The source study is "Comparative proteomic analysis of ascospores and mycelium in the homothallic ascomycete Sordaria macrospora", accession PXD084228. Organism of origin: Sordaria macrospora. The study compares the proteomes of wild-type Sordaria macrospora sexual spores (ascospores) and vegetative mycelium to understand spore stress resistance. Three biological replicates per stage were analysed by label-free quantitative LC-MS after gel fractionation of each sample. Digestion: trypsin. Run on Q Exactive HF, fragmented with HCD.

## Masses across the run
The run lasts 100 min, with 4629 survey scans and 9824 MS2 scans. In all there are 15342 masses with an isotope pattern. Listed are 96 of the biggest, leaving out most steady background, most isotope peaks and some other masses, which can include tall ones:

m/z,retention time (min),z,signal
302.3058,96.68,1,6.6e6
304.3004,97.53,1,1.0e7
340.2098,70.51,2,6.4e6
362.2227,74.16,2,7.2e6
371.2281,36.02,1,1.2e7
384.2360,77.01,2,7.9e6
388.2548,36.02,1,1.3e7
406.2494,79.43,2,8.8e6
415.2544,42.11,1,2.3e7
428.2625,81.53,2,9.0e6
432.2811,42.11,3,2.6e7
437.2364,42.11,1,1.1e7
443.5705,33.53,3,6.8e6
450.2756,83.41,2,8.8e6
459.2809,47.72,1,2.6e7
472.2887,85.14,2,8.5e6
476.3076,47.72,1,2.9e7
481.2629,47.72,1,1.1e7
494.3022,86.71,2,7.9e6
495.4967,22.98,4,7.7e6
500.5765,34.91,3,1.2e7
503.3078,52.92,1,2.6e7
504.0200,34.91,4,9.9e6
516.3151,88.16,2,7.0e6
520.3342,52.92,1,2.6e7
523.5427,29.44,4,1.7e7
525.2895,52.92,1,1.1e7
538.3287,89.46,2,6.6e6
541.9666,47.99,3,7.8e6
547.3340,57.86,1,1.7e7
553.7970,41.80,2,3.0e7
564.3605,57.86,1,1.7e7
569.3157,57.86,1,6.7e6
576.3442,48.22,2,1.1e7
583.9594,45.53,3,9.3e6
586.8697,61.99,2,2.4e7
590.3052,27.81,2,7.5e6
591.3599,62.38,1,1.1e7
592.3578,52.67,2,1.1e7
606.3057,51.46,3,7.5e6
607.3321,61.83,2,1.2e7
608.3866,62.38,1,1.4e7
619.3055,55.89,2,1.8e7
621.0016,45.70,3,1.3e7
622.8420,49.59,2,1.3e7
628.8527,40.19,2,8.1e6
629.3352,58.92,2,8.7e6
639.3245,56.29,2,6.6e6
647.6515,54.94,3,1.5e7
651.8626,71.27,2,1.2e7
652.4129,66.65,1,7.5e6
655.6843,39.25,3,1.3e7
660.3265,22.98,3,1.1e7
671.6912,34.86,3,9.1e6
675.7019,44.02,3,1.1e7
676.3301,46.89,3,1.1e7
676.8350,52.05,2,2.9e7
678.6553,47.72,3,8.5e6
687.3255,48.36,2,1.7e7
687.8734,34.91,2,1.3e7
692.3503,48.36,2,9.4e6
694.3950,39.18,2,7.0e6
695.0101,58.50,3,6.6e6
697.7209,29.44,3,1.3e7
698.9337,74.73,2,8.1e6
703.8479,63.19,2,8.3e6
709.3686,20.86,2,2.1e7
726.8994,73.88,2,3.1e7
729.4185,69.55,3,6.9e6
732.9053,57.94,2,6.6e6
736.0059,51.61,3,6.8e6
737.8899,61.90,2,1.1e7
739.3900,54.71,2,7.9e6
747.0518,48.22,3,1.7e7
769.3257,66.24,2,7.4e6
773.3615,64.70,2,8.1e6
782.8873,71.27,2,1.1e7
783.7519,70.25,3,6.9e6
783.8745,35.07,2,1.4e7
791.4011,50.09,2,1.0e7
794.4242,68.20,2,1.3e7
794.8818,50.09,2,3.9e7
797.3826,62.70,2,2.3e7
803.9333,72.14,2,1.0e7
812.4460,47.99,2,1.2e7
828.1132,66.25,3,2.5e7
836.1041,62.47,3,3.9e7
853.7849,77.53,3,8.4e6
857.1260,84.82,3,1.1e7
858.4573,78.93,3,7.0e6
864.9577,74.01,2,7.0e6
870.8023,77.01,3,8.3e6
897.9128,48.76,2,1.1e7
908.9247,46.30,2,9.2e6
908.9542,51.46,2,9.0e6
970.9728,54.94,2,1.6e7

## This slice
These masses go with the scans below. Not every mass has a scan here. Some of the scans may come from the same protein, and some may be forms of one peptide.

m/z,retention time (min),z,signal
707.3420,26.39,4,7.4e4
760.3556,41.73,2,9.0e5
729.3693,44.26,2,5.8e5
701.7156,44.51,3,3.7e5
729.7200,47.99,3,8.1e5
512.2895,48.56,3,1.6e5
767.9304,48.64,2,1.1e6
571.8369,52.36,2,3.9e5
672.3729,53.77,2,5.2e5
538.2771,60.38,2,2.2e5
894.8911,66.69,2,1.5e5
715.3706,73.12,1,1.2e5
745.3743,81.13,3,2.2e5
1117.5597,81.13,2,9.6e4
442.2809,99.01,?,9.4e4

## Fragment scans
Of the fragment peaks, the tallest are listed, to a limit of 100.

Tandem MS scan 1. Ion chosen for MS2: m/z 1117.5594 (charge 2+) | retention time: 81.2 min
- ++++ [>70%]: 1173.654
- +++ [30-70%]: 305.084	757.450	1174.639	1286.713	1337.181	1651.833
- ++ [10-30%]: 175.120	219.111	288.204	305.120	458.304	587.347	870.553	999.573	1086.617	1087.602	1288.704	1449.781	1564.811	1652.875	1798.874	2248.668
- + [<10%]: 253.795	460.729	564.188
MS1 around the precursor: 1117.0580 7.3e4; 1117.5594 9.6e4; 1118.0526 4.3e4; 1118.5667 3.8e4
Labelled peaks: 175.120 (y1+ +R), 288.204 (y2+ +L), 458.304 (y4+ +AV), 587.347 (y5+ +E), 757.450 (y7+ +GL), 870.553 (y8+ +I), 999.573 (y9+ +E), 1086.617 (y10+ +S), 1173.654 (y11+ +S), 1286.713 (y12+ +L), 1449.781 (y13+ +Y), 1564.811 (y14+ +D), 1651.833 (y15+ +S), 1798.874 (y16+ +F), 219.111 (b2+ +FA)
Likeliest peptide: FASEFSDYLSSEIGLEAVLR via the M+1 peak [secure]
From: Protein transport protein SEC24 (SMACR_03493, A0A8S8ZGI0)

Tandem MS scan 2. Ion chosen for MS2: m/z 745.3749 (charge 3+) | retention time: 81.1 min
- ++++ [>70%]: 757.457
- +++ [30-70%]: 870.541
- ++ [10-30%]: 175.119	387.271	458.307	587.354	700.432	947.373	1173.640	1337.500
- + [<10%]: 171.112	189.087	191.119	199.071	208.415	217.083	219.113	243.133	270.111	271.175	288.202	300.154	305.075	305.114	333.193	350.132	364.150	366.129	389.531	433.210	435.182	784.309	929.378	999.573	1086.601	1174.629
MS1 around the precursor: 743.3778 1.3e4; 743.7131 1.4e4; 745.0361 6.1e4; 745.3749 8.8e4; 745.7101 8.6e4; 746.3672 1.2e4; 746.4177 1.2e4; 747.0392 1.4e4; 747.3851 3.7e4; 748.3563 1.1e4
Labelled peaks: 175.119 (y1+ +R), 288.202 (y2+ +L), 387.271 (y3+ +V), 458.307 (y4+ +A), 587.354 (y5+ +E), 700.432 (y6+ +L), 757.457 (y7+ +G), 870.541 (y8+ +I), 999.573 (y9+ +E), 1086.601 (y10+ +S), 1173.640 (y11+ +S), 219.113 (b2+ +FA), 435.182 (b4+ +SE), 784.309 (b7+ +FSD), 947.373 (b8+ +Y), 271.175 (y2-NH3+), 929.378 (b8-H2O+), 191.119 (a2+), 171.112 (internal IG), 189.087 (internal SE-CO), 199.071 (internal SE-H2O), 217.083 (internal SE), 243.133 (internal EI), 300.154 (internal EIG), 350.132 (internal FSD), 364.150 (internal SEF), 366.129 (internal SDY)
Likeliest peptide: FASEFSDYLSSEIGLEAVLR via the M+1 peak [secure]
From: Protein transport protein SEC24 (SMACR_03493, A0A8S8ZGI0)

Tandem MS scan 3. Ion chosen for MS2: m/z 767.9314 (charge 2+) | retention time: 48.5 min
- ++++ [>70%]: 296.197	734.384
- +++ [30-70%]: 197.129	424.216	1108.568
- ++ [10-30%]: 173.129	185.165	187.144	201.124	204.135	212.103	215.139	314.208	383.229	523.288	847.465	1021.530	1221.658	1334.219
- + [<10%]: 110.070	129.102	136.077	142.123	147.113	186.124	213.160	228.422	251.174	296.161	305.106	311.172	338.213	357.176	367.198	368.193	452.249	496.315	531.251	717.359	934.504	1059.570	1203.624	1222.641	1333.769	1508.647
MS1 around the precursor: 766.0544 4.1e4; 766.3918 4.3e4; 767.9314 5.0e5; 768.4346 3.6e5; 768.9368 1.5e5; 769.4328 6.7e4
Labelled peaks: 147.113 (y1+ +K), 204.135 (y2+ +G), 367.198 (y3+ +Y), 424.216 (y4+ +G), 523.288 (y5+ +V), 734.384 (y7+ +PN), 847.465 (y8+ +L), 934.504 (y9+ +S), 1021.530 (y10+ +S), 1108.568 (y11+ +S), 1221.658 (y12+ +L), 215.139 (b2+ +IT), 314.208 (b3+ +V), 129.102 (y1-H2O+), 186.124 (y2-H2O+), 717.359 (y7-NH3+), 197.129 (b2-H2O+), 296.197 (b3-H2O+), 496.315 (b5-H2O+), 187.144 (a2+), 173.129 (internal TV-CO), 185.165 (internal VL-CO), 201.124 (internal TV), 212.103 (internal PN), 213.160 (internal VL), 311.172 (internal PNV), 368.193 (internal PNVG), 136.077 (imm(Y))
Likeliest peptide: ITVLSSSLPNVGYGK [secure]
From: Protein transport protein SEC24 (SMACR_03493, A0A8S8ZGI0)

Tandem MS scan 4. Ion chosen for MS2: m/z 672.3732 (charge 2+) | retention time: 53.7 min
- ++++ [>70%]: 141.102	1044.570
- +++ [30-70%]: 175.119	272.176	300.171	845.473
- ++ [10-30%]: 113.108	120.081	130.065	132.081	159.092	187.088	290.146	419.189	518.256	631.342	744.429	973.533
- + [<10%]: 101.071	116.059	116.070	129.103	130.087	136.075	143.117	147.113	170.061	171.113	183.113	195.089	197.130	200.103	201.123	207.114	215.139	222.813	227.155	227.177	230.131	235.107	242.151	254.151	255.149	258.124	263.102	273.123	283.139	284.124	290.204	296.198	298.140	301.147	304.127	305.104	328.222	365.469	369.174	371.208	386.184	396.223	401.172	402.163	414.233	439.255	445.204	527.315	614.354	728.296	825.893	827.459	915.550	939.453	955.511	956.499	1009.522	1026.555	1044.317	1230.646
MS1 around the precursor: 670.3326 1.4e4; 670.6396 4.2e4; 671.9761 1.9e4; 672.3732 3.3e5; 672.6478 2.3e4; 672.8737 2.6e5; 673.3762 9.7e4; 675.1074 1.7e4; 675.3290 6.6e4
Labelled peaks: 175.119 (y1+ +R), 290.146 (y2+ +D), 419.189 (y3+ +E), 518.256 (y4+ +V), 631.342 (y5+ +L), 744.429 (y6+ +L), 845.473 (y7+ +T), 973.533 (y8+ +Q), 1044.570 (y9+ +A), 1230.646 (y10+ +W), 300.171 (b2+ +LW), 371.208 (b3+ +A), 273.123 (y2-NH3+), 402.163 (y3-NH3+), 827.459 (y7-H2O+), 414.233 (y7-H2O++), 956.499 (y8-NH3+), 1026.555 (y9-H2O+), 272.176 (a2+), 197.130 (internal TL-H2O), 200.103 (internal AQ), 215.139 (internal TL), 227.177 (internal LL), 230.131 (internal WA-CO), 258.124 (internal WA), 328.222 (internal TLL), 386.184 (internal WAQ), 101.071 (imm(Q)), 159.092 (imm(W))
Likeliest peptide: LWAQTLLVEDR [secure]
From: Protein transport protein SEC24 (SMACR_03493, A0A8S8ZGI0)

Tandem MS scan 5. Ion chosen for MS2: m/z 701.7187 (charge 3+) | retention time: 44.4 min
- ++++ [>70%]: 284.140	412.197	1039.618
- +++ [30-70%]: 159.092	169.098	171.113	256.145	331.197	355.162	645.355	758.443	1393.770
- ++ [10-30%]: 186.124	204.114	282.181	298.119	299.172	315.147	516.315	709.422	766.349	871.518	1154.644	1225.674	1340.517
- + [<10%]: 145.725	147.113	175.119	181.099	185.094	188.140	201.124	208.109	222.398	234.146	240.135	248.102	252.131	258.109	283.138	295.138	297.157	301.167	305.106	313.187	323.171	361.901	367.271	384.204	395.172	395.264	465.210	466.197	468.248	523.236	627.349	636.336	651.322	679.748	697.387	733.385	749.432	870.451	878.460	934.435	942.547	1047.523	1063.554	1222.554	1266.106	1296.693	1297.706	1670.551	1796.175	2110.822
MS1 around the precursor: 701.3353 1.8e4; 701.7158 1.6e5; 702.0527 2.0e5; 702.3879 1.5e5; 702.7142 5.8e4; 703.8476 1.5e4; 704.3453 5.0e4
Labelled peaks: 147.113 (y1+ +K), 234.146 (y2+ +S), 331.197 (y3+ +P), 516.315 (y5+ +GK), 645.355 (y6+ +E), 758.443 (y7+ +I), 871.518 (y8+ +L), 942.547 (y9+ +A), 1039.618 (y10+ +P), 1154.644 (y11+ +D), 1225.674 (y12+ +A), 1393.770 (y14+ +PA), 697.387 (y14++), 171.113 (b2+ +GL), 299.172 (b3+ +Q), 878.460 (b8+), 313.187 (y3-H2O+), 627.349 (y6-H2O+), 169.098 (internal PA), 185.094 (internal PS), 186.124 (internal GK), 240.135 (internal PAA), 256.145 (internal PW-CO), 258.109 (internal AAD), 282.181 (internal PAL), 284.140 (internal PW), 297.157 (internal QPA), 315.147 (internal WQ), 355.162 (internal PAAD), 395.264 (internal PALI), 412.197 (internal QPW), 651.322 (internal PWQPAA), 159.092 (imm(W))
Likeliest peptide: GLQPWQPAADPALIEGKPSK [probable]
From: Uncharacterized protein (SMACR_01844, A0A8S9A3L2)

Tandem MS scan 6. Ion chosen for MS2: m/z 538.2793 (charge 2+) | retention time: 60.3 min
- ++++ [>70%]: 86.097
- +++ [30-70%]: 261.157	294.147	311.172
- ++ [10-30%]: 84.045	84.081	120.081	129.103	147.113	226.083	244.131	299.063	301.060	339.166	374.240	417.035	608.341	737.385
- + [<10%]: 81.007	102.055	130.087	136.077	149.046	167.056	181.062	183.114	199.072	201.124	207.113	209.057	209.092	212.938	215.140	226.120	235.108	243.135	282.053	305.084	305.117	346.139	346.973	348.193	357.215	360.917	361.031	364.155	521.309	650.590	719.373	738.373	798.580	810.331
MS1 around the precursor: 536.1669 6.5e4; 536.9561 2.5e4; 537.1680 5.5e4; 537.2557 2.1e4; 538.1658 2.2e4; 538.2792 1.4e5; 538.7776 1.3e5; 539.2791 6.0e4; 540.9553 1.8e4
Labelled peaks: 147.113 (y1+ +K), 261.157 (y2+ +N), 374.240 (y3+ +L), 521.309 (y4+ +F), 608.341 (y5+ +S), 737.385 (y6+ +E), 226.083 (b2+ +(-17.03)-QN), 339.166 (b3+ +I), 129.103 (y1-H2O+), 130.087 (y1-NH3+), 244.131 (y2-NH3+), 357.215 (y3-NH3+), 719.373 (y6-H2O+), 209.057 (b2-NH3+), 84.045 (a1+), 311.172 (a3+), 207.113 (internal SF-CO), 215.140 (internal IE-CO), 235.108 (internal SF), 243.135 (internal IE), 348.193 (internal SFL), 84.081 (imm(K-NH3)), 86.097 (imm(L/I)), 102.055 (imm(E)), 120.081 (imm(F))
Likeliest peptide: (-17.03)-QNIESFLNK [probable]
From: Protein transport protein SEC24 (SMACR_03493, A0A8S8ZGI0)

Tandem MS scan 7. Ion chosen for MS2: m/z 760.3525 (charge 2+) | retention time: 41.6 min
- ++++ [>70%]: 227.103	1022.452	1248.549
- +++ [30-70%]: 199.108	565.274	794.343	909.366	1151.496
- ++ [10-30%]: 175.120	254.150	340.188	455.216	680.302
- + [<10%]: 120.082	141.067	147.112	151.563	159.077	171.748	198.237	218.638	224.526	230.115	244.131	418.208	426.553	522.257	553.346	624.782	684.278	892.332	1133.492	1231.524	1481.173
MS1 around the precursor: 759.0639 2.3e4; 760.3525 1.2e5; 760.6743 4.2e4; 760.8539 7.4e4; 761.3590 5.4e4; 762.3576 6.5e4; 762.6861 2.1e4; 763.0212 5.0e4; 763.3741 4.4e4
Labelled peaks: 175.120 (y1+ +R), 418.208 (y3+ +NE), 565.274 (y4+ +F), 680.302 (y5+ +D), 794.343 (y6+ +N), 909.366 (y7+ +D), 1022.452 (y8+ +L), 1151.496 (y9+ +E), 1248.549 (y10+ +P), 624.782 (y10++), 159.077 (b2+ +GT), 892.332 (y7-NH3+), 1133.492 (y9-H2O+), 1231.524 (y10-NH3+), 141.067 (b2-H2O+), 254.150 (b3-H2O+), 199.108 (internal PE-CO), 227.103 (internal PE), 340.188 (internal LPE), 455.216 (internal PELD), 120.082 (imm(F))
Likeliest peptide: GTLPELDNDFNER [probable]
From: Protein transport protein SEC24 (SMACR_03493, A0A8S8ZGI0)

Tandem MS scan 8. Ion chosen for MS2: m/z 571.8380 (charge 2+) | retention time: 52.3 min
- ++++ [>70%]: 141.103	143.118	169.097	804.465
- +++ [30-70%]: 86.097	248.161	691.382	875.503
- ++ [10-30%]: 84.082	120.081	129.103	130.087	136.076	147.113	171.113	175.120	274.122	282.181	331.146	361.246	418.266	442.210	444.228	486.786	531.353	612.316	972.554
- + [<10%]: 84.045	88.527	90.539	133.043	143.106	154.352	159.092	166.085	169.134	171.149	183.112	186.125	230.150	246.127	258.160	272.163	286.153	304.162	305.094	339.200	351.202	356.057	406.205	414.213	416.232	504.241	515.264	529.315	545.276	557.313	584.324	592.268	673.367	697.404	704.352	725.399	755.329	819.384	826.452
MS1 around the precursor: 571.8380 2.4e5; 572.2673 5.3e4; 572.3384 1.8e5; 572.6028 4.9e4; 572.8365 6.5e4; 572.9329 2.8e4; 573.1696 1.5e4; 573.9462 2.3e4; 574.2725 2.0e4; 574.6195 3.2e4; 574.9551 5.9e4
Labelled peaks: 147.113 (y1+ +K), 248.161 (y2+ +T), 361.246 (y3+ +L), 418.266 (y4+ +G), 531.353 (y5+ +L), 691.382 (y6+ +C(+57.02)), 804.465 (y7+ +L), 875.503 (y8+ +A), 972.554 (y9+ +P), 486.786 (y9++), 171.113 (b2+ +GL), 339.200 (b4+ +PA), 612.316 (b6+ +LC(+57.02)), 725.399 (b7+ +L), 129.103 (y1-H2O+), 130.087 (y1-NH3+), 230.150 (y2-H2O+), 673.367 (y6-H2O+), 143.118 (a2+), 584.324 (a6+), 697.404 (a7+), 141.103 (internal PA-CO), 169.097 (internal PA), 246.127 (internal LC(+57.02)-CO), 272.163 (internal GLT), 274.122 (internal LC(+57.02)), 282.181 (internal LPA), 331.146 (internal C(+57.02)LG), 442.210 (internal PALC(+57.02)), 444.228 (internal LC(+57.02)LG), 84.082 (imm(K-NH3)), 86.097 (imm(L/I)), 133.043 (imm(C(cam)))
Likeliest peptide: GLPALC(+57.02)LGLTK [secure]
From: Protein transport protein SEC24 (SMACR_03493, A0A8S8ZGI0)

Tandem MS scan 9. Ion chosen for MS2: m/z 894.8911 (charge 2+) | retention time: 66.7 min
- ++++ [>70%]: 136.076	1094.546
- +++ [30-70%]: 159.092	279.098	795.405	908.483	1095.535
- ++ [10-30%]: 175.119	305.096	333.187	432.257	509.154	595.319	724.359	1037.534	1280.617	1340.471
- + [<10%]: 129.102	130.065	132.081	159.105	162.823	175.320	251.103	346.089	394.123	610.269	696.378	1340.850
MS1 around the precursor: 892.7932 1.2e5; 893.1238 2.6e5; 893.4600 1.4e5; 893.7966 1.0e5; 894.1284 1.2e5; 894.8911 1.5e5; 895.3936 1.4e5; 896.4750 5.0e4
Labelled peaks: 175.119 (y1+ +R), 333.187 (y3+ +GT), 432.257 (y4+ +V), 595.319 (y5+ +Y), 724.359 (y6+ +E), 795.405 (y7+ +A), 908.483 (y8+ +I), 1037.534 (y9+ +E), 1094.546 (y10+ +G), 1280.617 (y11+ +W), 279.098 (b2+ +YD), 394.123 (b3+ +D), 509.154 (b4+ +D), 251.103 (a2+), 346.089 (internal DDD), 136.076 (imm(Y)), 159.092 (imm(W))
Likeliest peptide: YDDDWGEIAEYVGTR [secure]
From: Uncharacterized protein (SMACR_01844, A0A8S9A3L2)

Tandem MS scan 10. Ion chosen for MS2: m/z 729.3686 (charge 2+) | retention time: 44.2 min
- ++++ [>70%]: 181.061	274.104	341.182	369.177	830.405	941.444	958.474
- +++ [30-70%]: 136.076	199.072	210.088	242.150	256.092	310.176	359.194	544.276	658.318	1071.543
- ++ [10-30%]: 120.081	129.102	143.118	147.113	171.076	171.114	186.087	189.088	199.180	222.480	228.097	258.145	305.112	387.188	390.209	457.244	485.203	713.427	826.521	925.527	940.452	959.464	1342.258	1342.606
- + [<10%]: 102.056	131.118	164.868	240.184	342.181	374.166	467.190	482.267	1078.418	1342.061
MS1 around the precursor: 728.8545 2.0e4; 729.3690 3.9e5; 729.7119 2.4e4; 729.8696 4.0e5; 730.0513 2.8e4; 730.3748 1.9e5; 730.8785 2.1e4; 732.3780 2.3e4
Labelled peaks: 147.113 (y1+ +K), 310.176 (y2+ +Y), 457.244 (y3+ +F), 544.276 (y4+ +S), 658.318 (y5+ +N), 830.405 (y7+ +TA), 958.474 (y8+ +Q), 1071.543 (y9+ +L), 274.104 (b3+ +ESG), 387.188 (b4+ +L), 129.102 (y1-H2O+), 940.452 (y8-H2O+), 941.444 (y8-NH3+), 199.072 (b2-H2O+), 256.092 (b3-H2O+), 369.177 (b4-H2O+), 482.267 (b5-H2O+), 102.056 (a1+), 189.088 (a2+), 359.194 (a4+), 143.118 (internal GL-CO), 171.114 (internal GL), 186.087 (internal AN), 242.150 (internal LQ), 258.145 (internal SGL), 374.166 (internal TANS), 120.081 (imm(F)), 136.076 (imm(Y))
Likeliest peptide: ESGLLQTANSFYK [secure]
From: Protein transport protein SEC24 (SMACR_03493, A0A8S8ZGI0)

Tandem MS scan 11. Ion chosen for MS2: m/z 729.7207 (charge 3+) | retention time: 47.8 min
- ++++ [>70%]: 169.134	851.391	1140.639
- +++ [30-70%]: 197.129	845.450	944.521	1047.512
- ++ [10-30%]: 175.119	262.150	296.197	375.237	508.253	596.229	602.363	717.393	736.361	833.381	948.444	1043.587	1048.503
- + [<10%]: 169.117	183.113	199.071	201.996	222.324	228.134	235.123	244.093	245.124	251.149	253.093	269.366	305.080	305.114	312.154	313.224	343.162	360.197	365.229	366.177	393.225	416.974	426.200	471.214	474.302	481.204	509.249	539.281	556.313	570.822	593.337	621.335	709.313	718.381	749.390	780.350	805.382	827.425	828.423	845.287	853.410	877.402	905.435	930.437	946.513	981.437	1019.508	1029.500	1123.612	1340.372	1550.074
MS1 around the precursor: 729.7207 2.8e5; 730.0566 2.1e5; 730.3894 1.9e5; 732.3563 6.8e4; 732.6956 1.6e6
Labelled peaks: 175.119 (y1+ +R), 262.150 (y2+ +S), 375.237 (y3+ +I), 474.302 (y4+ +V), 602.363 (y5+ +Q), 717.393 (y6+ +D), 845.450 (y7+ +Q), 944.521 (y8+ +V), 1043.587 (y9+ +V), 1140.639 (y10+ +P), 570.822 (y10++), 393.225 (b4+), 508.253 (b5+ +D), 621.335 (b6+ +L), 736.361 (b7+ +D), 851.391 (b8+ +D), 426.200 (b8++), 948.444 (b9+ +P), 1047.512 (b10+ +V), 245.124 (y2-NH3+), 828.423 (y7-NH3+), 1123.612 (y10-NH3+), 833.381 (b8-H2O+), 930.437 (b9-H2O+), 1029.500 (b10-H2O+), 365.229 (a4+), 593.337 (a6+), 169.134 (internal PV-CO), 197.129 (internal PV), 228.134 (internal VQ), 244.093 (internal QD), 251.149 (internal LH), 253.093 (internal HD), 296.197 (internal VPV), 312.154 (internal DPV), 343.162 (internal VQD), 366.177 (internal LHD), 481.204 (internal HDLD), 539.281 (internal PVVQD)
Likeliest peptide: AALHDLDDPVPVVQDQVISR [secure]
From: Protein transport protein SEC24 (SMACR_03493, A0A8S8ZGI0)

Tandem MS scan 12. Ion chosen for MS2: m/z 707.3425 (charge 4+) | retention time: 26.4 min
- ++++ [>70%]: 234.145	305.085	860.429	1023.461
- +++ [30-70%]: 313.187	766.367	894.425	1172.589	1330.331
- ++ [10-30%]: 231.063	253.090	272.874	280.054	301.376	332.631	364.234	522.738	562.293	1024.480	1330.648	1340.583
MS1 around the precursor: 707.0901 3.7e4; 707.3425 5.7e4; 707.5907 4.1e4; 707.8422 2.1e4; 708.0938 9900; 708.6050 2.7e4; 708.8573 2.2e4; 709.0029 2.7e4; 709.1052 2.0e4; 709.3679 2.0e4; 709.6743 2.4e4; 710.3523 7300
Labelled peaks: 234.145 (y2+ +SK), 860.429 (y8+), 1172.589 (y11+ +PSK), 364.234 (b3+ +ILH), 766.367 (b7+), 894.425 (b8+ +Q), 1023.461 (b9+ +E), 562.293 (b5-H2O+), 253.090 (internal HD), 313.187 (internal PSK)
Likeliest peptide: ILHDTADQELTDDGEPSKPDTDVVSK via the M+1 peak [uncertain]
From: tRNA pseudouridine synthase 1 (SMACR_09382, A0A8S8ZIE9), if the peptide is right

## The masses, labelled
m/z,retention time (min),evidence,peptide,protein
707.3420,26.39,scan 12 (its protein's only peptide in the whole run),ILHDTADQELTDDGEPSKPDTDVVSK via the M+1 peak (uncertain),"tRNA pseudouridine synthase 1 (A0A8S8ZIE9), if the peptide is right (rests on one peptide)"
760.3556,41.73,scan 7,GTLPELDNDFNER,Protein transport protein SEC24 (A0A8S8ZGI0)
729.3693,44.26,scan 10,ESGLLQTANSFYK,Protein transport protein SEC24 (A0A8S8ZGI0)
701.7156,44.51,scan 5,GLQPWQPAADPALIEGKPSK,Uncharacterized protein (A0A8S9A3L2)
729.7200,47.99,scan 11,AALHDLDDPVPVVQDQVISR,Protein transport protein SEC24 (A0A8S8ZGI0)
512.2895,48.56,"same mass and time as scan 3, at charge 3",ITVLSSSLPNVGYGK,Protein transport protein SEC24 (A0A8S8ZGI0)
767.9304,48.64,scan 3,ITVLSSSLPNVGYGK,Protein transport protein SEC24 (A0A8S8ZGI0)
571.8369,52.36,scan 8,GLPALC(+57.02)LGLTK,Protein transport protein SEC24 (A0A8S8ZGI0)
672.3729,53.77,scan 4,LWAQTLLVEDR,Protein transport protein SEC24 (A0A8S8ZGI0)
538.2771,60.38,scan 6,(-17.03)-QNIESFLNK,Protein transport protein SEC24 (A0A8S8ZGI0)
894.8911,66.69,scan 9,YDDDWGEIAEYVGTR,Uncharacterized protein (A0A8S9A3L2)
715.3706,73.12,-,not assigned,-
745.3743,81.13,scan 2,FASEFSDYLSSEIGLEAVLR via the M+1 peak,Protein transport protein SEC24 (A0A8S8ZGI0)
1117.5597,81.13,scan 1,FASEFSDYLSSEIGLEAVLR via the M+1 peak,Protein transport protein SEC24 (A0A8S8ZGI0)
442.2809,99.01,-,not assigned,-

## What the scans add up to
- Scans 1, 2, 3, 4, 6, 7, 8, 10 and 11: 8 peptides of Protein transport protein SEC24 (SMACR_03493, A0A8S8ZGI0). These scans cover residues 248-267, 435-443, 476-490, 505-517, 573-592, 740-750, 865-877 and 914-924 of its 944 residues.
- Scans 5 and 9: 2 peptides of Uncharacterized protein (SMACR_01844, A0A8S9A3L2). These scans cover residues 246-265 and 407-421 of its 689 residues.